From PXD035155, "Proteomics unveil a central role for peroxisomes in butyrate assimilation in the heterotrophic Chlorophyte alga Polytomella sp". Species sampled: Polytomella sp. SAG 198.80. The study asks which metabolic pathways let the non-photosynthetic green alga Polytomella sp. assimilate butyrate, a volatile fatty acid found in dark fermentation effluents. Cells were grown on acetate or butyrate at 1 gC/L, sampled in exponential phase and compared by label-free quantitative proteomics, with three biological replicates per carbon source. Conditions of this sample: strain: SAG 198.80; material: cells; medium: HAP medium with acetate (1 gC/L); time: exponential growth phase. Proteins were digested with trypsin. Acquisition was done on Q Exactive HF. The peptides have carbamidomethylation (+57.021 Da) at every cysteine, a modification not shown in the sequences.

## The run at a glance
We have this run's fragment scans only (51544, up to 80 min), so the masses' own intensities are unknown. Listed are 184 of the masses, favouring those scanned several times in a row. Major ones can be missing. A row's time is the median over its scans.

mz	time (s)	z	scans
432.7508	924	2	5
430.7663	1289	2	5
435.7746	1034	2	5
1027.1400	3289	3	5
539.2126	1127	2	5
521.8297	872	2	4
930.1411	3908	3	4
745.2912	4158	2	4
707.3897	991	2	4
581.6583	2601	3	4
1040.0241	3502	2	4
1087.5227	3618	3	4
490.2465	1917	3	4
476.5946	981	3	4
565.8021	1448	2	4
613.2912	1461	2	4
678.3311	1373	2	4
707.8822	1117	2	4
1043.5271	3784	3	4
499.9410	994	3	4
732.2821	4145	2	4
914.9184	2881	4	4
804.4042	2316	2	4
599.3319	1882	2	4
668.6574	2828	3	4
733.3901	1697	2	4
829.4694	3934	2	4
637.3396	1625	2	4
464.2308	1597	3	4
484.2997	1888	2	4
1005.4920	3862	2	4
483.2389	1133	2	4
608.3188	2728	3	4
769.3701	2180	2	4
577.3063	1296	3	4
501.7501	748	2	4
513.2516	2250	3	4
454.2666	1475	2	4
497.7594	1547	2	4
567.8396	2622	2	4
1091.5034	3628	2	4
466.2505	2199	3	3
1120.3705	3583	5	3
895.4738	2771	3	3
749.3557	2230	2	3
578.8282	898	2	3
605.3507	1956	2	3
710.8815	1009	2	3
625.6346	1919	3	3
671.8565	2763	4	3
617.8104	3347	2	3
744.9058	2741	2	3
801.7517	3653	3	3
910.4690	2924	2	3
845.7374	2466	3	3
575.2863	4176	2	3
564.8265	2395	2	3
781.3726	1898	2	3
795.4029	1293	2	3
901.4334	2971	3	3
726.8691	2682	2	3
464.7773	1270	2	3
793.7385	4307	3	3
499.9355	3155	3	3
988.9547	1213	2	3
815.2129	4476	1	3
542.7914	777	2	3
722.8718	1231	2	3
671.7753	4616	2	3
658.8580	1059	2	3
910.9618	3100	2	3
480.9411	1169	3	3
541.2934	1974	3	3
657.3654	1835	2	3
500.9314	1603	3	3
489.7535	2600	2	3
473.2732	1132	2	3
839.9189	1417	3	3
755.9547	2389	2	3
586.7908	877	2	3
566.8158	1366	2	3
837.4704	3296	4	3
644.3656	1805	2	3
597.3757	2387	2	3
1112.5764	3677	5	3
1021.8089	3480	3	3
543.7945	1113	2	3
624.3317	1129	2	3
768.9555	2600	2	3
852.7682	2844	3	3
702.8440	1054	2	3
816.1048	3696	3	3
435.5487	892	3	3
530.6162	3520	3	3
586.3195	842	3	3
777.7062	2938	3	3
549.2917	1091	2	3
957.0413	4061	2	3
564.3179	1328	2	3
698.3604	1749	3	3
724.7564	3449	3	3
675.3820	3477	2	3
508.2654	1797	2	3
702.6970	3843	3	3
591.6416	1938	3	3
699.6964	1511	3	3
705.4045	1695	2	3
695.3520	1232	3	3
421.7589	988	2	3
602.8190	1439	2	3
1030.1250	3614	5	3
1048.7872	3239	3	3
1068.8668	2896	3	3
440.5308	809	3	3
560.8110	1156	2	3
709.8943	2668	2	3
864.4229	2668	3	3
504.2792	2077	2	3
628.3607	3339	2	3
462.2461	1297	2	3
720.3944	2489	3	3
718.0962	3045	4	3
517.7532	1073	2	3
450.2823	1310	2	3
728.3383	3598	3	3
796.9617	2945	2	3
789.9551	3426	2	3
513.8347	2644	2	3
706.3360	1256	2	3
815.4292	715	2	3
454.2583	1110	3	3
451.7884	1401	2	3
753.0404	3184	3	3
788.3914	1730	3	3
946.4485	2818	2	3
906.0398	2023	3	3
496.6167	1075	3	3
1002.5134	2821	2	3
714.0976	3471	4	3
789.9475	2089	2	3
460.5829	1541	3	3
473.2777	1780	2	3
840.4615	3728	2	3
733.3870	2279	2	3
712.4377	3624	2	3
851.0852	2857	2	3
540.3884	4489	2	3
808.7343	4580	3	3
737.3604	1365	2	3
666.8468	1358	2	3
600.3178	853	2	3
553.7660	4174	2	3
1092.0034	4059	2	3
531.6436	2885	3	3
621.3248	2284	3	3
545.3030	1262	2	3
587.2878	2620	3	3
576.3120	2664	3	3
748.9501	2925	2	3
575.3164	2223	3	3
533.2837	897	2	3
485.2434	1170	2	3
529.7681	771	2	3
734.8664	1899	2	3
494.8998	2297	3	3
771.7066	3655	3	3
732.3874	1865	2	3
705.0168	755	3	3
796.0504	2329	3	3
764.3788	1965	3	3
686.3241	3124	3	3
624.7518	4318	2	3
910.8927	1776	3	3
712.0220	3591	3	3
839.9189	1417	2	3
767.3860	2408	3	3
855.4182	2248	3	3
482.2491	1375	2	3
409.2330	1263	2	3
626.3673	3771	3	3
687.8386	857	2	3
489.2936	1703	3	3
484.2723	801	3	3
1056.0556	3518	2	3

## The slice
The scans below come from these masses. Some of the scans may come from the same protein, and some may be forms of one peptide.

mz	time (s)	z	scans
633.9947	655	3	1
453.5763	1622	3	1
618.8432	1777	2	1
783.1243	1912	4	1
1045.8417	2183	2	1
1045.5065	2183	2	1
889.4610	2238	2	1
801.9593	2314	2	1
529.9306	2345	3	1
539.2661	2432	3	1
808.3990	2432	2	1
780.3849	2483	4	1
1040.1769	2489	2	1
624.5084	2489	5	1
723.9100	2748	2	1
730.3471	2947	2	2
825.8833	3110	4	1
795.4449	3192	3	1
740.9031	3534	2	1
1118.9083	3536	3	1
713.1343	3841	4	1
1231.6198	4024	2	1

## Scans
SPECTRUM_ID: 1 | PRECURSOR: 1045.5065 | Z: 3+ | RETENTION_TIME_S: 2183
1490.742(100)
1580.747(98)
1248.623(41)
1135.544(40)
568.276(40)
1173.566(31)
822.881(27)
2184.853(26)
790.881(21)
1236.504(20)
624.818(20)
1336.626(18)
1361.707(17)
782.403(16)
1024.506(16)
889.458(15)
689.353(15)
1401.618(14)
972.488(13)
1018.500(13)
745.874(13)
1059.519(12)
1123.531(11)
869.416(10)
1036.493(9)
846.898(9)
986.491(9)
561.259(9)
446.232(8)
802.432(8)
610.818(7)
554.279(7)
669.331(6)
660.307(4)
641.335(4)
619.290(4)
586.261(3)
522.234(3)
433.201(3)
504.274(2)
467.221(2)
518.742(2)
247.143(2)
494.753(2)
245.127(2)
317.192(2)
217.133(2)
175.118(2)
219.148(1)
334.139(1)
Rank 1: VFEGVHLSHEIIEPFYNSM[+15.9949]SIKDEAAR (prob. 99%)
Protein: Glutathione S-transferase (PPAR00522_LOCUS2327, A0A7S0ULC7, Polytomella parva)
Ion assignments: 175.118 is y1, 217.133 is int(PF-28), 219.148 is a2, 245.127 is int(PF), 247.143 is b2, 317.192 is y3, 334.139 is int(FEG), 433.201 is b4, 446.232 is y4, 467.221 is int(LSHE), 494.753 is b9-18(2+), 522.234 is int(PFYN), 561.259 is y5, 568.276 is b10(2+), 619.290 is y11(2+), 624.818 is b11(2+), 641.335 is a6, 669.331 is b6, 689.353 is y6, 745.874 is b13(2+), 782.403 is b7, 790.881 is y14-64(2+), 802.432 is y7, 822.881 is y14(2+), 889.458 is y8, 1018.500 is y9-18, 1036.493 is y9, 1123.531 is y10, 1135.544 is b10, 1248.623 is b11, 1336.626 is b23-17(2+), 1361.707 is b12, 1490.742 is b13, 1580.747 is y14-64

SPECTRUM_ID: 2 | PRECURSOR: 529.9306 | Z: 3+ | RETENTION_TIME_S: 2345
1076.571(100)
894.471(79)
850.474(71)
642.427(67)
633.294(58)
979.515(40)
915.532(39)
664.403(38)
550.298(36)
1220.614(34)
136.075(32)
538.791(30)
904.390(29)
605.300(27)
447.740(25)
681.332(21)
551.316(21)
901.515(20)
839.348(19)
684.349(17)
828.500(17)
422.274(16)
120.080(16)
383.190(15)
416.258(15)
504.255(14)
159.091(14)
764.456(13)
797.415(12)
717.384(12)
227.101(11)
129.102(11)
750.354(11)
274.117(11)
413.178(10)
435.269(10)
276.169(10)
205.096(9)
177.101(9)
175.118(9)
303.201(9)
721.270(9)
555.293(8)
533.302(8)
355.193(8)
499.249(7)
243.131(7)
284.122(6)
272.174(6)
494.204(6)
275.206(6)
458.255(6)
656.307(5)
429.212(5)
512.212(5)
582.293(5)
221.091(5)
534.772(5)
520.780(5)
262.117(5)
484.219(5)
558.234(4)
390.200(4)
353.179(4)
Rank 1: YGFGSPEWLEFKK (prob. 99%)
Protein: Glutathione S-transferase (PPAR00522_LOCUS2327, A0A7S0ULC7, Polytomella parva)
Ion assignments: 120.080 is F immonium, 129.102 is y1-18, 136.075 is Y immonium, 159.091 is W immonium, 221.091 is b2, 262.117 is int(GFG), 275.206 is y2, 390.200 is int(LEF), 413.178 is int(PEW), 422.274 is y3, 429.212 is int(EWL), 484.219 is a5, 494.204 is b5-18, 512.212 is b5, 533.302 is y4-18, 538.791 is y8(2+), 551.316 is y4, 664.403 is y5, 684.349 is y11(2+), 850.474 is y6, 979.515 is y7, 1076.571 is y8, 1220.614 is y10

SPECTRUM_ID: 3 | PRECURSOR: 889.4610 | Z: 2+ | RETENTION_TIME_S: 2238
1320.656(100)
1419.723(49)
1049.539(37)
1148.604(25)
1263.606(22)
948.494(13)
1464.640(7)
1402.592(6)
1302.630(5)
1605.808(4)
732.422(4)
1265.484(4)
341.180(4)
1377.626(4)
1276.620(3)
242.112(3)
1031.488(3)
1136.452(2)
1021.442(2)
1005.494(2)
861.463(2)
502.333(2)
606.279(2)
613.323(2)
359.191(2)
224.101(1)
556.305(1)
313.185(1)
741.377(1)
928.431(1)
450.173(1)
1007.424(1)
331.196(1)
Rank 1: ATSVVGDVTSETELTLR (prob. 99%)
Protein: Alpha-glucan water dikinase-like N-terminal Ig-like domain-containing protein (PPAR00522_LOCUS11356, A0A7S0UXU7, Polytomella parva)
Ion assignments: 242.112 is b3-18, 331.196 is a4, 341.180 is b4-18, 359.191 is b4, 502.333 is y4, 732.422 is y6, 861.463 is y7, 948.494 is y8, 1049.539 is y9, 1148.604 is y10, 1320.656 is y12, 1419.723 is y13

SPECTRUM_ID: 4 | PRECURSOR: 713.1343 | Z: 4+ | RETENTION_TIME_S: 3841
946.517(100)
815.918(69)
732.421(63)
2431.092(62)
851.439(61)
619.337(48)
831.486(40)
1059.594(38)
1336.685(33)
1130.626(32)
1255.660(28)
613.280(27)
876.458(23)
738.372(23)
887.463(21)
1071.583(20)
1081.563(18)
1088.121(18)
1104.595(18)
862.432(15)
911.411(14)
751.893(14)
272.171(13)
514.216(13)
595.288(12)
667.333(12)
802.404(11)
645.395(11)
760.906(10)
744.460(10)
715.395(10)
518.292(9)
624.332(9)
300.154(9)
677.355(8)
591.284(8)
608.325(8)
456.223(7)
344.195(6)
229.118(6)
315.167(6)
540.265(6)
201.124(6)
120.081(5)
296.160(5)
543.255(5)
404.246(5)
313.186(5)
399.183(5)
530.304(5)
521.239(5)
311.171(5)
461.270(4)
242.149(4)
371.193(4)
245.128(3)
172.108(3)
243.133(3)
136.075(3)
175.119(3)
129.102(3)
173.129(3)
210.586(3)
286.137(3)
Rank 1: no peptide assigned

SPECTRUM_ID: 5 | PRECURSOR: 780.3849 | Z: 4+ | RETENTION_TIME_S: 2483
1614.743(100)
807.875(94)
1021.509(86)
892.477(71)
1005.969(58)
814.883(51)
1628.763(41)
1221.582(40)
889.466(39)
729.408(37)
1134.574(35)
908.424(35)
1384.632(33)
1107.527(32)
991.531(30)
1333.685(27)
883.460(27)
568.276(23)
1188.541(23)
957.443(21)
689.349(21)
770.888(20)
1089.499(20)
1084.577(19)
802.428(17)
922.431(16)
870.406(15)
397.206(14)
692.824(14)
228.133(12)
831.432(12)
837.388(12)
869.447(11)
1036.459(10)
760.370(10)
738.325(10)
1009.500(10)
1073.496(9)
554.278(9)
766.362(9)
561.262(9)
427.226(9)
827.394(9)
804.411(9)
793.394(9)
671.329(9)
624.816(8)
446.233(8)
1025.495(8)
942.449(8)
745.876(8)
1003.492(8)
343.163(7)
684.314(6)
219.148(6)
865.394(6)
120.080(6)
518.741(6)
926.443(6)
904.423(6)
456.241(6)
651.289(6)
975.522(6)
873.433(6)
Relative to scan 1, the neutral mass is about 15.99 Da lighter. Shared peaks include scan 1's b10(2+), b11(2+), b13(2+), y4, y5, y6, y7 and y8. Moved by the same mass, divided by the ion's charge: scan 1's y10 to 1107.527, y14(2+) to 814.883.
Rank 1: VFEGVHLSHEIIEPFYNSMSIKDEAAR (prob. 99%)
Protein: Glutathione S-transferase (PPAR00522_LOCUS2327, A0A7S0ULC7, Polytomella parva)
Ion assignments: 120.080 is F immonium, 219.148 is a2, 446.233 is y4, 554.278 is y10(2+), 561.262 is y5, 568.276 is b10(2+), 624.816 is b11(2+), 671.329 is b17(3+), 684.314 is y12-17(2+), 689.349 is y6, 692.824 is y12(2+), 745.876 is b13(2+), 766.362 is y13(2+), 802.428 is y7, 814.883 is y14(2+), 869.447 is b8, 870.406 is y15-18(2+), 889.466 is y8, 1003.492 is y9-17, 1107.527 is y10, 1221.582 is y11, 1384.632 is y12, 1628.763 is y14

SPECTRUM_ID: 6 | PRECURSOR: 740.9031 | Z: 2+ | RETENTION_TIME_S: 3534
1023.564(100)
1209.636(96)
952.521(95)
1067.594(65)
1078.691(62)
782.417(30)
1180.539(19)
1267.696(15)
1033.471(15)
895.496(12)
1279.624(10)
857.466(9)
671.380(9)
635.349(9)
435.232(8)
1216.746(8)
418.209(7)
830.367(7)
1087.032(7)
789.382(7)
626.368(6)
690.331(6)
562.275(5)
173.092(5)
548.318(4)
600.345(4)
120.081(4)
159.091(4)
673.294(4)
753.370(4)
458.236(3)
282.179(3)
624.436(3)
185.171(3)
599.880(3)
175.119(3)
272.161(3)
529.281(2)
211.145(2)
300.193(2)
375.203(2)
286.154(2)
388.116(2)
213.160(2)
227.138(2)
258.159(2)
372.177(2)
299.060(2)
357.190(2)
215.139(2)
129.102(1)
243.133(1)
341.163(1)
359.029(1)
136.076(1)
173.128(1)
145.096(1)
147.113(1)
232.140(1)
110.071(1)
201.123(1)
Rank 1: TAVWAGLFSLPYR (prob. 99%)
Protein: Glycolipid transfer protein domain-containing protein (PPAR00522_LOCUS17107, A0A7S0VAD0, Polytomella parva)
Ion assignments: 120.081 is F immonium, 136.076 is Y immonium, 145.096 is a2, 159.091 is W immonium, 173.092 is b2, 173.128 is int(SL-28), 175.119 is y1, 201.123 is int(SL), 211.145 is int(LP), 258.159 is int(VW-28), 272.161 is b3, 286.154 is int(VW), 357.190 is int(AVW), 418.209 is y3-17, 435.232 is y3, 458.236 is b4, 529.281 is b5, 548.318 is y4, 635.349 is y5, 782.417 is y6, 895.496 is y7, 952.521 is y8, 1023.564 is y9, 1209.636 is y10

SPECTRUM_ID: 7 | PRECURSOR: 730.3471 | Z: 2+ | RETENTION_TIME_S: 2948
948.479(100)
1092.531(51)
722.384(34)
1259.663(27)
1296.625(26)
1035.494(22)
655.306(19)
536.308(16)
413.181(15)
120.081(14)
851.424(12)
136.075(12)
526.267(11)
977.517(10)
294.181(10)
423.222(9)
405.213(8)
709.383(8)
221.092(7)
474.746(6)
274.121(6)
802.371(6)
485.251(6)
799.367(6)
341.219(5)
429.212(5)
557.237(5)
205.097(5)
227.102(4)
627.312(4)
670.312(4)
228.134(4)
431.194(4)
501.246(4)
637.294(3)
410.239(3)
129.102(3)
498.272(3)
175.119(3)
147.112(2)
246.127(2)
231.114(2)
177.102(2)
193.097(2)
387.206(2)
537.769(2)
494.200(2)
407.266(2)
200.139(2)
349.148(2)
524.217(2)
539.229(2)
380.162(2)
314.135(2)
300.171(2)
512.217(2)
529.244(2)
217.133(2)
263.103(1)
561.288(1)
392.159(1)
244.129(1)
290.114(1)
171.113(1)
Against scan 2, the neutral mass is about 128.09 Da lighter. The peaks in common include scan 2's b2 and b5. Moved by the same mass: that scan's y2 to 147.112 (y1 here), y3 to 294.181 (y2 here), y4 to 423.222 (y3 here), y5 to 536.308 (y4 here), y6 to 722.384 (y5 here).
Rank 1: YGFGSPEWLEFK (prob. 99%)
Protein: Glutathione S-transferase (PPAR00522_LOCUS2327, A0A7S0ULC7, Polytomella parva)
Ion assignments: 120.081 is F immonium, 129.102 is y1-18, 136.075 is Y immonium, 147.112 is y1, 177.102 is int(GF-28), 193.097 is a2, 205.097 is int(GF), 221.092 is b2, 227.102 is int(PE), 294.181 is y2, 300.171 is int(WL), 314.135 is int(SPE), 349.148 is int(GFGS), 405.213 is y3-18, 413.181 is int(PEW), 423.222 is y3, 429.212 is int(EWL), 474.746 is y7(2+), 494.200 is b5-18, 512.217 is b5, 526.267 is int(PEWL), 536.308 is y4, 537.769 is y9-18(2+), 655.306 is int(PEWLE), 722.384 is y5, 802.371 is int(PEWLEF), 851.424 is y6, 948.479 is y7, 1092.531 is y9, 1296.625 is y11

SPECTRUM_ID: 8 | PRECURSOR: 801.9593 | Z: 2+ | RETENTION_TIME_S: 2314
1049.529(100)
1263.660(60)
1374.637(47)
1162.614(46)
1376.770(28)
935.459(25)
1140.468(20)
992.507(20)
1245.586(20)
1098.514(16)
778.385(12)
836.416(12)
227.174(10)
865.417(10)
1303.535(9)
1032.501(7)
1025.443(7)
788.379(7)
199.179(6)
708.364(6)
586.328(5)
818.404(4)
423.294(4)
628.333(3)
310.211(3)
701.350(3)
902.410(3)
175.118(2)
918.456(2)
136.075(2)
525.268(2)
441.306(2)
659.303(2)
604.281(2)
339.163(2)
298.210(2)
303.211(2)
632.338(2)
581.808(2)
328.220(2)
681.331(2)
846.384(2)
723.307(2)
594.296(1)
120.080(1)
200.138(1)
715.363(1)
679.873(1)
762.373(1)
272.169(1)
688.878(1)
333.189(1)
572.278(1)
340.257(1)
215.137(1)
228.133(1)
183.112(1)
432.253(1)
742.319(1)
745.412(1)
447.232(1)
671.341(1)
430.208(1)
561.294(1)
Rank 1: LLLTLGGVQFEEKR (prob. 99%)
Protein: Glutathione S-transferase (PPAR00522_LOCUS2327, A0A7S0ULC7, Polytomella parva)
Ion assignments: 120.080 is F immonium, 175.118 is y1, 199.179 is a2, 215.137 is int(LT), 227.174 is b2, 303.211 is y2, 310.211 is int(LLT-18), 328.220 is int(LLT), 340.257 is b3, 423.294 is b4-18, 432.253 is y3, 441.306 is b4, 525.268 is y9(2+), 561.294 is y4, 581.808 is y10(2+), 632.338 is y11(2+), 679.873 is y12-18(2+), 688.878 is y12(2+), 708.364 is y5, 745.412 is y13(2+), 818.404 is y6-18, 836.416 is y6, 918.456 is y7-17, 992.507 is y8, 1032.501 is y9-17, 1049.529 is y9, 1162.614 is y10, 1263.660 is y11
Likely co-fragmented peptide: QVEFYFSDSNLPR (2+, m/z 801.38): 228.133 is b2, 272.169 is y2, 586.328 is y5, 701.350 is y6, 788.379 is y7, 1098.514 is y9, 1245.586 is y10

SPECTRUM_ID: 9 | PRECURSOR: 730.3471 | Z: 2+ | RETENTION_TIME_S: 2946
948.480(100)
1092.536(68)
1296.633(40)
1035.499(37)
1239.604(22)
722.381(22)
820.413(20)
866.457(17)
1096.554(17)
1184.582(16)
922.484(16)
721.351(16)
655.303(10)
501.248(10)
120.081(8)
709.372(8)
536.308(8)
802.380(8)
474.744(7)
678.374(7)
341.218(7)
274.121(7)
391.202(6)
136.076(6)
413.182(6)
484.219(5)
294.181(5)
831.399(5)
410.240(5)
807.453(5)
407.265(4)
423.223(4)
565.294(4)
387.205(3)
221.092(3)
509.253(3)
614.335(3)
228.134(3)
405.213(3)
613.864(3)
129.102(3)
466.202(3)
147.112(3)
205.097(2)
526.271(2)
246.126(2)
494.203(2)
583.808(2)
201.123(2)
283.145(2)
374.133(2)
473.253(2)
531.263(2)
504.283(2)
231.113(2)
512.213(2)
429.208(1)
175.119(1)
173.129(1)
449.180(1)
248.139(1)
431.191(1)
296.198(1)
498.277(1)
Same precursor as scan 7 and at about the same time. The peaks in common include that scan's y2, y3, y4, y5, y7, y7(2+), y9 and y11.
Rank 1: YGFGSPEWLEFK (prob. 99%)
Protein: Glutathione S-transferase (PPAR00522_LOCUS2327, A0A7S0ULC7, Polytomella parva)
Ion assignments: 120.081 is F immonium, 129.102 is y1-18, 136.076 is Y immonium, 147.112 is y1, 205.097 is int(GF), 221.092 is b2, 294.181 is y2, 405.213 is y3-18, 413.182 is int(PEW), 423.223 is y3, 474.744 is y7(2+), 484.219 is a5, 494.203 is b5-18, 509.253 is y8-18(2+), 512.213 is b5, 536.308 is y4, 655.303 is int(PEWLE), 722.381 is y5, 802.380 is int(PEWLEF), 948.480 is y7, 1092.536 is y9, 1239.604 is y10, 1296.633 is y11

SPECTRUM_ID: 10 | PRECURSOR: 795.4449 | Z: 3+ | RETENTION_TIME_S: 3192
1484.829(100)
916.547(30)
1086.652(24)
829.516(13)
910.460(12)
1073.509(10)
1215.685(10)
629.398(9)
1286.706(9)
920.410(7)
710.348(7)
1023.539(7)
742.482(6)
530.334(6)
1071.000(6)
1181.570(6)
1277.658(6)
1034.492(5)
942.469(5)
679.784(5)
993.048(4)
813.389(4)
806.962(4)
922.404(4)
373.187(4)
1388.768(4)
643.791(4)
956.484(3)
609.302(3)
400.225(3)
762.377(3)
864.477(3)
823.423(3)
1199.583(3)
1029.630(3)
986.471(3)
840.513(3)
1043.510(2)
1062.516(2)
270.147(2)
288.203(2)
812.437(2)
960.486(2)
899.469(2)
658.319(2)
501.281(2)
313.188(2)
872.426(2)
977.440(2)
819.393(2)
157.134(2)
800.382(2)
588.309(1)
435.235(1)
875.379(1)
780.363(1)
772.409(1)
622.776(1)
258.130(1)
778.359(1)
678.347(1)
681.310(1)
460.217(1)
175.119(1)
Rank 1: ALQSPFQKPTAEGLSSLVLELR (prob. 99%)
Protein: Alpha-glucan water dikinase-like N-terminal Ig-like domain-containing protein (PPAR00522_LOCUS11356, A0A7S0UXU7, Polytomella parva)
Ion assignments: 157.134 is a2, 175.119 is y1, 270.147 is int(PTA), 288.203 is y2, 313.188 is b3, 373.187 is int(PFQ), 400.225 is b4, 460.217 is int(QSPF), 501.281 is int(PFQK), 530.334 is y4, 629.398 is y5, 678.347 is b13(2+), 742.482 is y6, 772.409 is b7, 806.962 is y15(2+), 829.516 is y7, 916.547 is y8, 993.048 is y18(2+), 1029.630 is y9, 1086.652 is y10, 1215.685 is y11, 1484.829 is y14

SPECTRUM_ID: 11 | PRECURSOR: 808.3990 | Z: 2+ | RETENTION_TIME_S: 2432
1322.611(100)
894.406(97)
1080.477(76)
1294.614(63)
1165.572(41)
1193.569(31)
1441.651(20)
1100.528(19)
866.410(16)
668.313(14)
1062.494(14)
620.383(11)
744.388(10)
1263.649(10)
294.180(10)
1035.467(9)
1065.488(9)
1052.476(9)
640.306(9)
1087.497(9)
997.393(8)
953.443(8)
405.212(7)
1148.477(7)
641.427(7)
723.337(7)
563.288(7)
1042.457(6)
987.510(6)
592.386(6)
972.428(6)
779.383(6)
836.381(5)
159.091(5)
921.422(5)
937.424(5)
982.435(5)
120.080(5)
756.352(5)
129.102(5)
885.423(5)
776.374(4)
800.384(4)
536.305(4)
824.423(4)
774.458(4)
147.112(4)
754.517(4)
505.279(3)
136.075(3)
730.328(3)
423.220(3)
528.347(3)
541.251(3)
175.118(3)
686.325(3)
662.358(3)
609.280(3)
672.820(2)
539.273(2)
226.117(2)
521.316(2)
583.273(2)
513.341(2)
Relative to scan 7, the neutral mass is about 156.10 Da heavier. Recurring here: that scan's y1, y2, y3 and y4. Shifted by that mass: that scan's b5 to 668.313 (b6 here).
Rank 1: RYGFGSPEWLEFK (prob. 99%)
Protein: Glutathione S-transferase (PPAR00522_LOCUS2327, A0A7S0ULC7, Polytomella parva)
Ion assignments: 120.080 is F immonium, 129.102 is y1-18, 136.075 is Y immonium, 147.112 is y1, 159.091 is W immonium, 294.180 is y2, 405.212 is y3-18, 423.220 is y3, 536.305 is y4, 640.306 is y11-17(2+), 668.313 is b6, 866.410 is a8, 894.406 is b8, 1080.477 is b9, 1165.572 is a10, 1193.569 is b10, 1294.614 is a11, 1322.611 is b11

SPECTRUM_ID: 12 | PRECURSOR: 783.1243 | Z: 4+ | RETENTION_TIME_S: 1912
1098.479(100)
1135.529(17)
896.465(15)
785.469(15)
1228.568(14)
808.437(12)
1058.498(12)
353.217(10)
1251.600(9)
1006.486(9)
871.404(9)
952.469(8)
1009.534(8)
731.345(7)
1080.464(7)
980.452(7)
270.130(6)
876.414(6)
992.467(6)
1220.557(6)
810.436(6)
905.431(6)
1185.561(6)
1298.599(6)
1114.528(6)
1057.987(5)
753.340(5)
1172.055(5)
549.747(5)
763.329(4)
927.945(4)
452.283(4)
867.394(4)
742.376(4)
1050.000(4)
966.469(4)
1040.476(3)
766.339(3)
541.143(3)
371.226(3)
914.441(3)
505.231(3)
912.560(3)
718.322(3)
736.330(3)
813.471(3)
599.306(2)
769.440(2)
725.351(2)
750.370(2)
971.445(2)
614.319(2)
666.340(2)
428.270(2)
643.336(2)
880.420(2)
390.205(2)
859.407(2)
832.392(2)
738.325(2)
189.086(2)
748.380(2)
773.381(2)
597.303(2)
Rank 1: STVDTAVNNIMEIHQNNIETYQQTTHK (prob. 90%)
Protein: Uncharacterized protein (PPAR00522_LOCUS7871, A0A7S0V118, Polytomella parva)
Ion assignments: 189.086 is b2, 614.319 is y5, 725.351 is y6-17, 742.376 is y6, 871.404 is y14(2+), 905.431 is y7, 927.945 is y15(2+), 992.467 is y16(2+), 1006.486 is y8, 1057.987 is y17(2+), 1114.528 is y18(2+), 1135.529 is y9, 1228.568 is y20(2+)

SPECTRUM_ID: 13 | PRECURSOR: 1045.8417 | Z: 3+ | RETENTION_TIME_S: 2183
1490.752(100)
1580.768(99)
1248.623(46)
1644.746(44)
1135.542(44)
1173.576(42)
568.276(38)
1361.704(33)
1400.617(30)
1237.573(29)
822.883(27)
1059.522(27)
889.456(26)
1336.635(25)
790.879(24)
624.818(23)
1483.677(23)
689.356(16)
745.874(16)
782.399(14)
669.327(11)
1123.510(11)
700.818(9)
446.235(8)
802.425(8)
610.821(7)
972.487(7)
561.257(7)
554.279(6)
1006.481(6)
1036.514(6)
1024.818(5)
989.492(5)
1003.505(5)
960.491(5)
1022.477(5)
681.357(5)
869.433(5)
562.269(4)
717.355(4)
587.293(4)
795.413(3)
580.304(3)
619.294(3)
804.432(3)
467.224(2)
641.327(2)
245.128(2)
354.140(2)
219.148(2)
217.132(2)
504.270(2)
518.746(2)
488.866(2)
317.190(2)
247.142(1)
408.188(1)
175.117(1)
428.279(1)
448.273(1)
Rank 1: VFEGVHLSHEIIEPFYNSM[+15.9949]SIKDEAAR selected as M+1 (prob. 99%)
Protein: Glutathione S-transferase (PPAR00522_LOCUS2327, A0A7S0ULC7, Polytomella parva)
Ion assignments: 175.117 is y1, 217.132 is int(PF-28), 219.148 is a2, 245.128 is int(PF), 247.142 is b2, 317.190 is y3, 354.140 is int(SHE), 408.188 is int(PFY), 446.235 is y4, 467.224 is int(LSHE), 518.746 is y9(2+), 561.257 is y5, 562.269 is y10(2+), 568.276 is b10(2+), 587.293 is y11-64(2+), 619.294 is y11(2+), 624.818 is b11(2+), 669.327 is b6, 681.357 is b12(2+), 689.356 is y6, 700.818 is y12(2+), 745.874 is b13(2+), 790.879 is y14-64(2+), 802.425 is y7, 822.883 is y14(2+), 869.433 is b8, 889.456 is y8, 1006.481 is b17(2+), 1036.514 is y9, 1135.542 is b10, 1173.576 is y11-64, 1237.573 is y11, 1248.623 is b11, 1336.635 is b23-17(2+), 1361.704 is b12, 1400.617 is y12, 1490.752 is b13, 1644.746 is y14

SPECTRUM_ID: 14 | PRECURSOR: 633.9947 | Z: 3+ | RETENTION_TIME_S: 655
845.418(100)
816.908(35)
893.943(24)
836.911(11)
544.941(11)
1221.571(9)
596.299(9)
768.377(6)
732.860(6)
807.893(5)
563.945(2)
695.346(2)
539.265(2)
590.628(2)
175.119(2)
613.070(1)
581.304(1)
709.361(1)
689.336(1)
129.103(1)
Rank 1: LPGPASRPEGTQQYKDR (prob. 99%)
Protein: Alpha-glucan water dikinase-like N-terminal Ig-like domain-containing protein (PPAR00522_LOCUS11356, A0A7S0UXU7, Polytomella parva)
Ion assignments: 175.119 is y1, 544.941 is y14(3+), 563.945 is y15(3+), 581.304 is y4, 596.299 is b12(2+), 689.336 is y11(2+), 709.361 is y5, 732.860 is y12(2+), 768.377 is y13(2+), 807.893 is y14-18(2+), 816.908 is y14(2+), 836.911 is y15-17(2+), 845.418 is y15(2+), 893.943 is y16(2+), 1221.571 is y10

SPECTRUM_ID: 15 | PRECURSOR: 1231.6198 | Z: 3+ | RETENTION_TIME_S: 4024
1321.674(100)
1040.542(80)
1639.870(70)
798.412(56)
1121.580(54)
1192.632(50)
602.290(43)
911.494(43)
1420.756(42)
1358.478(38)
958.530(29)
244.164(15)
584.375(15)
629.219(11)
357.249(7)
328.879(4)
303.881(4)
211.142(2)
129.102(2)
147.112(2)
Rank 1: TPFGQAPVIELDNGEM[+15.9949]IAQTAAVEAYAATMGGLLPK selected as M+2 (prob. 55%); TPFGQAPVIELDN[+0.9840]GEM[+15.9949]IAQTAAVEAYAATMGGLLPK selected as M+1 (prob. 35%)
Deamidation and a 13C precursor both add about 1 Da.
Protein: Glutathione S-transferase (PPAR00522_LOCUS2327, A0A7S0ULC7, Polytomella parva)
Ion assignments, assuming the first: 129.102 is y1-18, 147.112 is y1, 211.142 is int(LP), 244.164 is y2, 357.249 is y3, 584.375 is y6, 602.290 is b6, 798.412 is b8, 911.494 is b9, 958.530 is y10, 1040.542 is b10, 1192.632 is y12, 1321.674 is y13, 1420.756 is y14

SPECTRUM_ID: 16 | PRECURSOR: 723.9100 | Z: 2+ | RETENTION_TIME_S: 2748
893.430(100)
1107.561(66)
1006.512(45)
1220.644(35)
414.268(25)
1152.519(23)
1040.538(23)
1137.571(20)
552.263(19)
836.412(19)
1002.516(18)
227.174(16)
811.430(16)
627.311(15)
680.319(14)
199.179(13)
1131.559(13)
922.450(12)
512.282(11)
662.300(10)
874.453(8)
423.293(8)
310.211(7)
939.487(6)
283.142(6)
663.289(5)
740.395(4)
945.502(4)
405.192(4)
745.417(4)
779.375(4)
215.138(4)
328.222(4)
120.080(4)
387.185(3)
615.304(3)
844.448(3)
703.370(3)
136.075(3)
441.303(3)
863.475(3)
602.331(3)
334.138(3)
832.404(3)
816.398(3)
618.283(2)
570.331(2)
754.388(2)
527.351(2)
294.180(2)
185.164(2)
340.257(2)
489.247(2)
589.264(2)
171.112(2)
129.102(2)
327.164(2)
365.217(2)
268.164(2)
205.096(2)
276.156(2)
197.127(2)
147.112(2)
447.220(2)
Against scan 8, the neutral mass is about 156.10 Da lighter. Shared peaks include that scan's b2, b3 and b4. Moved by the same mass: that scan's y2 to 147.112 (y1 here), y3 to 276.156 (y2 here), y4 to 405.192 (y3 here), y5 to 552.263 (y4 here), y6 to 680.319 (y5 here).
Rank 1: LLLTLGGVQFEEK (prob. 99%)
Protein: Glutathione S-transferase (PPAR00522_LOCUS2327, A0A7S0ULC7, Polytomella parva)
Ion assignments: 120.080 is F immonium, 129.102 is y1-18, 147.112 is y1, 171.112 is int(LG), 197.127 is int(LT-18), 199.179 is a2, 215.138 is int(LT), 227.174 is b2, 276.156 is y2, 310.211 is int(LLT-18), 328.222 is int(LLT), 340.257 is b3, 387.185 is y3-18, 405.192 is y3, 423.293 is b4-18, 441.303 is b4, 447.220 is y8(2+), 552.263 is y4, 663.289 is y5-17, 680.319 is y5, 836.412 is y7, 893.430 is y8, 1006.512 is y9, 1107.561 is y10, 1220.644 is y11

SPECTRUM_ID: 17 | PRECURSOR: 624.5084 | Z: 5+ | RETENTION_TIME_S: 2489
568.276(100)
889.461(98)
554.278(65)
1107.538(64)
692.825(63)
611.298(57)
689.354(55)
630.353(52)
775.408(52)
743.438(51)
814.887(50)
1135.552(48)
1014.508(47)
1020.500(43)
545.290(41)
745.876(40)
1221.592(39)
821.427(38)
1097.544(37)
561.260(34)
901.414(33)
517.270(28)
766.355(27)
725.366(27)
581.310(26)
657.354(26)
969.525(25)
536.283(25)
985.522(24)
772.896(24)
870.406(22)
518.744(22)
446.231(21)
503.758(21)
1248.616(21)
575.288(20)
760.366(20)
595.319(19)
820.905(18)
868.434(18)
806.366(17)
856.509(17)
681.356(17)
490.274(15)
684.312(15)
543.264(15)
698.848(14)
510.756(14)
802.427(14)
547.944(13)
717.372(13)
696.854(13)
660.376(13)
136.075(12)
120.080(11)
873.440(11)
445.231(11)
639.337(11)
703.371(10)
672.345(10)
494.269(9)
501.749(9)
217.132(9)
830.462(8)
The same neutral mass as scan 5, at another charge and at about the same time. Recurring here: that scan's y7, y8, y10, y10(2+), y11, y12(2+), y13(2+) and y14(2+).
Rank 1: VFEGVHLSHEIIEPFYNSMSIKDEAAR (prob. 99%)
Protein: Glutathione S-transferase (PPAR00522_LOCUS2327, A0A7S0ULC7, Polytomella parva)
Ion assignments: 120.080 is F immonium, 136.075 is Y immonium, 445.231 is y8(2+), 446.231 is y4, 501.749 is y9-18(2+), 503.758 is b9(2+), 510.756 is y9(2+), 554.278 is y10(2+), 561.260 is y5, 568.276 is b10(2+), 611.298 is y11(2+), 672.345 is b12-18(2+), 681.356 is b12(2+), 684.312 is y12-17(2+), 689.354 is y6, 692.825 is y12(2+), 745.876 is b13(2+), 766.355 is y13(2+), 802.427 is y7, 806.366 is y14-17(2+), 814.887 is y14(2+), 870.406 is y15-18(2+), 889.461 is y8, 1020.500 is y9, 1107.538 is y10, 1135.552 is b10, 1221.592 is y11, 1248.616 is b11

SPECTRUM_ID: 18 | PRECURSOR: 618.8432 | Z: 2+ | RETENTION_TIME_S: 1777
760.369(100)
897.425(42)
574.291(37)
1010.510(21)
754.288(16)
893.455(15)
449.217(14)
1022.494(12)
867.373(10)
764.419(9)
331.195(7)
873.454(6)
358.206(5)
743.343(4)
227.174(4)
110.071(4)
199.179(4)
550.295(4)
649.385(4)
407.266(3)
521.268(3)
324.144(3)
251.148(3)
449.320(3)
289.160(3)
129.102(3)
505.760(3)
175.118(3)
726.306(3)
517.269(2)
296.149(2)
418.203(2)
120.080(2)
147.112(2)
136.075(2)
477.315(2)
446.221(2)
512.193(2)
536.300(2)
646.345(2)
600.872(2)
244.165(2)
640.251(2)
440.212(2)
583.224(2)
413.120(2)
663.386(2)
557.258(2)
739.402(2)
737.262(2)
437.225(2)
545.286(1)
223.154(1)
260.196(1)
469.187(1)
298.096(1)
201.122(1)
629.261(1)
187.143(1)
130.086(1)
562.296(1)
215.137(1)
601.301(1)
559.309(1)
Rank 1: LLLHWGVEGGR (prob. 99%)
Protein: Alpha-glucan water dikinase-like N-terminal Ig-like domain-containing protein (PPAR00522_LOCUS11356, A0A7S0UXU7, Polytomella parva)
Ion assignments: 110.071 is H immonium, 175.118 is y1, 199.179 is a2, 223.154 is int(LH-28), 227.174 is b2, 251.148 is int(LH), 289.160 is y3, 296.149 is int(HW-28), 324.144 is int(HW), 418.203 is y4, 437.225 is int(LHW), 440.212 is y8-18(2+), 449.217 is y8(2+), 449.320 is a4, 477.315 is b4, 505.760 is y9(2+), 517.269 is y5, 562.296 is y10(2+), 574.291 is y6, 663.386 is b5, 743.343 is y7-17, 760.369 is y7, 897.425 is y8, 1010.510 is y9

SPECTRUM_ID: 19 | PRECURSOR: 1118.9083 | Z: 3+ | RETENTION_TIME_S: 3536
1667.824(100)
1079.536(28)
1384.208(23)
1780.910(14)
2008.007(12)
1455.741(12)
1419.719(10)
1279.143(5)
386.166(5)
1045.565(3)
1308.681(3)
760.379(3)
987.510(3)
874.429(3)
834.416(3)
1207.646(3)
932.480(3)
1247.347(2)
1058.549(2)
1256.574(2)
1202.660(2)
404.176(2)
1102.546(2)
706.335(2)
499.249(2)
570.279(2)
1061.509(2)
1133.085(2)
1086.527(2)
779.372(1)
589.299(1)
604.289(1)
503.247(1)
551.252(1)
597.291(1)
Rank 1: STNTIAPIYETGVNLLPDFTKPYITTAEER (prob. 90%)
Protein: Uncharacterized protein (PPAR00522_LOCUS7871, A0A7S0V118, Polytomella parva)
Ion assignments: 386.166 is b4-18, 404.176 is b4, 499.249 is b5-18, 503.247 is int(PIYE), 570.279 is b6-18, 589.299 is int(PDFTK), 706.335 is y6, 834.416 is y14(2+), 1079.536 is y9, 1133.085 is y20(2+), 1279.143 is y22(2+), 1308.681 is y11, 1384.208 is y24(2+), 1419.719 is y25(2+), 1455.741 is y12, 1667.824 is y14, 1780.910 is y15

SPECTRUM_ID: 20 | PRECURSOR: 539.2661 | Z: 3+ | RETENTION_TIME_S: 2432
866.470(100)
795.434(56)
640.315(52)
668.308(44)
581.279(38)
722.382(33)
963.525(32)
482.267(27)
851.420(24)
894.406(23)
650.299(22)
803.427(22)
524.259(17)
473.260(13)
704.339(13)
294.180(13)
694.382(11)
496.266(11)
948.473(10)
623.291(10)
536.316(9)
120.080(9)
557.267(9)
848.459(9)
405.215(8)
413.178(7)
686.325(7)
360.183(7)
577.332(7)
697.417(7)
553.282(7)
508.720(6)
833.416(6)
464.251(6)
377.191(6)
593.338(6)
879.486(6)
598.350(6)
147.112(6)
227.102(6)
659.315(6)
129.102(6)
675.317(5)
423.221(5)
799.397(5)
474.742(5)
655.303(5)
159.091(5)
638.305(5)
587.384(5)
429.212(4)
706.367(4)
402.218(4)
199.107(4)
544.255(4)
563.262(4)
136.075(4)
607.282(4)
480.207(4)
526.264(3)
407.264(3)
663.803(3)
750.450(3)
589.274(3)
Same neutral mass as scan 11, at another charge and at about the same time. The peaks in common include that scan's b6, b8, y1, y2 and y3.
Rank 1: RYGFGSPEWLEFK (prob. 99%)
Protein: Glutathione S-transferase (PPAR00522_LOCUS2327, A0A7S0ULC7, Polytomella parva)
Ion assignments: 120.080 is F immonium, 129.102 is y1-18, 136.075 is Y immonium, 147.112 is y1, 159.091 is W immonium, 199.107 is int(PE-28), 227.102 is int(PE), 294.180 is y2, 377.191 is b3, 405.215 is y3-18, 413.178 is int(PEW), 423.221 is y3, 429.212 is int(EWL), 474.742 is y7(2+), 496.266 is a4, 524.259 is b4, 526.264 is int(PEWL), 553.282 is a5, 581.279 is b5, 640.315 is a6, 650.299 is b6-18, 655.303 is int(PEWLE), 668.308 is b6, 722.382 is y5, 833.416 is y6-18, 851.420 is y6, 894.406 is b8, 948.473 is y7

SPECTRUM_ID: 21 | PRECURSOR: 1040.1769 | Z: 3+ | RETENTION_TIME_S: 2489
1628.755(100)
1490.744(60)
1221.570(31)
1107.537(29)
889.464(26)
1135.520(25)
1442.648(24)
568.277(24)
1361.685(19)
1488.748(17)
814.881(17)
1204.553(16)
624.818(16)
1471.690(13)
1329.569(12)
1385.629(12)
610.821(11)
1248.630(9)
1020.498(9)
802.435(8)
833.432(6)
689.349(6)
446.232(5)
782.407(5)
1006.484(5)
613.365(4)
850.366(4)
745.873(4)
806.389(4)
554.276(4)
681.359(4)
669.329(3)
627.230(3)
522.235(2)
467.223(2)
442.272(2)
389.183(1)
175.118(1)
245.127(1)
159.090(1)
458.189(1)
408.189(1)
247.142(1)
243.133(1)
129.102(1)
Same neutral mass as scan 5, at another charge and at about the same time. Recurring here: scan 5's y6, y7, y8, y10, y10(2+), y11, y14 and y14(2+).
Rank 1: VFEGVHLSHEIIEPFYNSMSIKDEAAR (prob. 99%)
Protein: Glutathione S-transferase (PPAR00522_LOCUS2327, A0A7S0ULC7, Polytomella parva)
Ion assignments: 175.118 is y1, 243.133 is int(EI), 245.127 is int(PF), 247.142 is b2, 408.189 is int(PFY), 446.232 is y4, 467.223 is int(LSHE), 554.276 is y10(2+), 568.277 is b10(2+), 624.818 is b11(2+), 669.329 is b6, 681.359 is b12(2+), 689.349 is y6, 745.873 is b13(2+), 782.407 is b7, 802.435 is y7, 814.881 is y14(2+), 889.464 is y8, 1006.484 is b17(2+), 1020.498 is y9, 1107.537 is y10, 1204.553 is y11-17, 1221.570 is y11, 1248.630 is b11, 1361.685 is b12, 1490.744 is b13, 1628.755 is y14

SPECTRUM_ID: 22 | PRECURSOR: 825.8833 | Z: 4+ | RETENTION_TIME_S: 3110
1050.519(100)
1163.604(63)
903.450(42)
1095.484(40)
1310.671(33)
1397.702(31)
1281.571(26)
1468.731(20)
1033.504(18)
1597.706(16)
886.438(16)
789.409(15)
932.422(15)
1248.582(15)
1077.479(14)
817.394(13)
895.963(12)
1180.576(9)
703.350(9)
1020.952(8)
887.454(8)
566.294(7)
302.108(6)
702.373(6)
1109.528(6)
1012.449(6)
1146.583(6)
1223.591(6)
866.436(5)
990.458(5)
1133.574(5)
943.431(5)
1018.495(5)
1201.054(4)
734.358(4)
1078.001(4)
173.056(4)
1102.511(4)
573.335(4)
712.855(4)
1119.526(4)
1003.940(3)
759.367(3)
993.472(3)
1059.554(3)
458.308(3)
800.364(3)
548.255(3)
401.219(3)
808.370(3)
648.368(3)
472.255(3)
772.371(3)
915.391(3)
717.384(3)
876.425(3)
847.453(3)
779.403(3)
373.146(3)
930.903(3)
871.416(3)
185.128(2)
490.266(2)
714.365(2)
Rank 1: GDEASDVLNFVLKDEATNTWYDNHGTNFK (prob. 90%)
Protein: Alpha-glucan water dikinase-like N-terminal Ig-like domain-containing protein (PPAR00522_LOCUS11356, A0A7S0UXU7, Polytomella parva)
Ion assignments: 173.056 is b2, 548.255 is y9(2+), 566.294 is y5, 703.350 is y6, 800.364 is y7-17, 808.370 is b15-17(2+), 817.394 is y7, 876.425 is y22(3+), 915.391 is y8-17, 932.422 is y8, 1012.449 is y17-17(2+), 1020.952 is y17(2+), 1095.484 is y9, 1248.582 is y21-18(2+), 1281.571 is y10, 1597.706 is y13

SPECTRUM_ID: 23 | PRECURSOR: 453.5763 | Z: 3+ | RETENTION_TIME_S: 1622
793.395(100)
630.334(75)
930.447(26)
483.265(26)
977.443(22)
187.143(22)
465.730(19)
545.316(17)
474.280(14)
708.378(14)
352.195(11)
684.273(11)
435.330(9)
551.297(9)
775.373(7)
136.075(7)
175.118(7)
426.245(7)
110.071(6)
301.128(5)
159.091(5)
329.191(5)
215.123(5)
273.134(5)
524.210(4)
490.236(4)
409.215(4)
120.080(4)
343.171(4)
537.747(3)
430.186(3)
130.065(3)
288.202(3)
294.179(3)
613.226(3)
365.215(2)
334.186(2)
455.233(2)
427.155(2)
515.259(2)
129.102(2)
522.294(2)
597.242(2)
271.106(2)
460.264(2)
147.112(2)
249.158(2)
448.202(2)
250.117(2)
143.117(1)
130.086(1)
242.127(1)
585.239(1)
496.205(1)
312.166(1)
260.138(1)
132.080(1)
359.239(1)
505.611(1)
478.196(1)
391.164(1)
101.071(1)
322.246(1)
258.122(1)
Rank 1: TITLHYFGPPGR (prob. 99%)
Protein: Glutathione S-transferase (PPAR00522_LOCUS2327, A0A7S0ULC7, Polytomella parva)
Ion assignments: 110.071 is H immonium, 120.080 is F immonium, 136.075 is Y immonium, 175.118 is y1, 187.143 is a2, 273.134 is int(HY-28), 301.128 is int(HY), 312.166 is y3-17, 329.191 is y3, 334.186 is int(TLH-18), 352.195 is int(TLH), 409.215 is y4-17, 426.245 is y4, 465.730 is y8(2+), 483.265 is y5, 515.259 is int(TLHY), 630.334 is y6, 793.395 is y7, 930.447 is y8

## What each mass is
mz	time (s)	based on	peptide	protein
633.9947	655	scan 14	LPGPASRPEGTQQYKDR	Alpha-glucan water dikinase-like N-terminal Ig-like domain-containing protein (A0A7S0UXU7)
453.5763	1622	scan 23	TITLHYFGPPGR	Glutathione S-transferase (A0A7S0ULC7)
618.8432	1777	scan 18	LLLHWGVEGGR	Alpha-glucan water dikinase-like N-terminal Ig-like domain-containing protein (A0A7S0UXU7)
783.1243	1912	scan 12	STVDTAVNNIMEIHQNNIETYQQTTHK	Uncharacterized protein (A0A7S0V118)
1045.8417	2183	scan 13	VFEGVHLSHEIIEPFYNSM[+15.9949]SIKDEAAR selected as M+1	Glutathione S-transferase (A0A7S0ULC7)
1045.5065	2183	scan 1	VFEGVHLSHEIIEPFYNSM[+15.9949]SIKDEAAR	Glutathione S-transferase (A0A7S0ULC7)
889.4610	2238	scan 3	ATSVVGDVTSETELTLR	Alpha-glucan water dikinase-like N-terminal Ig-like domain-containing protein (A0A7S0UXU7)
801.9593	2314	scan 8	LLLTLGGVQFEEKR	Glutathione S-transferase (A0A7S0ULC7)
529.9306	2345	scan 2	YGFGSPEWLEFKK	Glutathione S-transferase (A0A7S0ULC7)
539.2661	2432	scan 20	RYGFGSPEWLEFK	Glutathione S-transferase (A0A7S0ULC7)
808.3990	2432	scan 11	RYGFGSPEWLEFK	Glutathione S-transferase (A0A7S0ULC7)
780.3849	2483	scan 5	VFEGVHLSHEIIEPFYNSMSIKDEAAR	Glutathione S-transferase (A0A7S0ULC7)
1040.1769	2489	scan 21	VFEGVHLSHEIIEPFYNSMSIKDEAAR	Glutathione S-transferase (A0A7S0ULC7)
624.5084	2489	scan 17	VFEGVHLSHEIIEPFYNSMSIKDEAAR	Glutathione S-transferase (A0A7S0ULC7)
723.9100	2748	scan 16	LLLTLGGVQFEEK	Glutathione S-transferase (A0A7S0ULC7)
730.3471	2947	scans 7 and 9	YGFGSPEWLEFK	Glutathione S-transferase (A0A7S0ULC7)
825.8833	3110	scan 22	GDEASDVLNFVLKDEATNTWYDNHGTNFK	Alpha-glucan water dikinase-like N-terminal Ig-like domain-containing protein (A0A7S0UXU7)
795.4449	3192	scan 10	ALQSPFQKPTAEGLSSLVLELR	Alpha-glucan water dikinase-like N-terminal Ig-like domain-containing protein (A0A7S0UXU7)
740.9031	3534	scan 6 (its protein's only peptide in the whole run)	TAVWAGLFSLPYR	Glycolipid transfer protein domain-containing protein (A0A7S0VAD0) (rests on one peptide)
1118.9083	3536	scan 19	STNTIAPIYETGVNLLPDFTKPYITTAEER	Uncharacterized protein (A0A7S0V118)
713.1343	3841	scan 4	not assigned	-
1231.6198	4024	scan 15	TPFGQAPVIELDNGEM[+15.9949]IAQTAAVEAYAATMGGLLPK selected as M+2 (uncertain)	Glutathione S-transferase (A0A7S0ULC7)

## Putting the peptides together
- Scans 1, 2, 5, 7, 8, 9, 11, 13, 15, 16, 17, 20, 21 and 23: 8 peptides of Glutathione S-transferase (PPAR00522_LOCUS2327, A0A7S0ULC7, Polytomella parva). These scans cover residues 2-13, 19-45, 47-82 and 90-116 of its 221 residues.
- Scans 3, 10, 14, 18 and 22: 5 peptides of Alpha-glucan water dikinase-like N-terminal Ig-like domain-containing protein (PPAR00522_LOCUS11356, A0A7S0UXU7, Polytomella parva). These scans cover residues 77-93, 122-132 and 140-207 of its 326 residues.
- Scans 12 and 19: 2 peptides of Uncharacterized protein (PPAR00522_LOCUS7871, A0A7S0V118, Polytomella parva). These scans cover residues 30-59 and 102-128 of its 281 residues.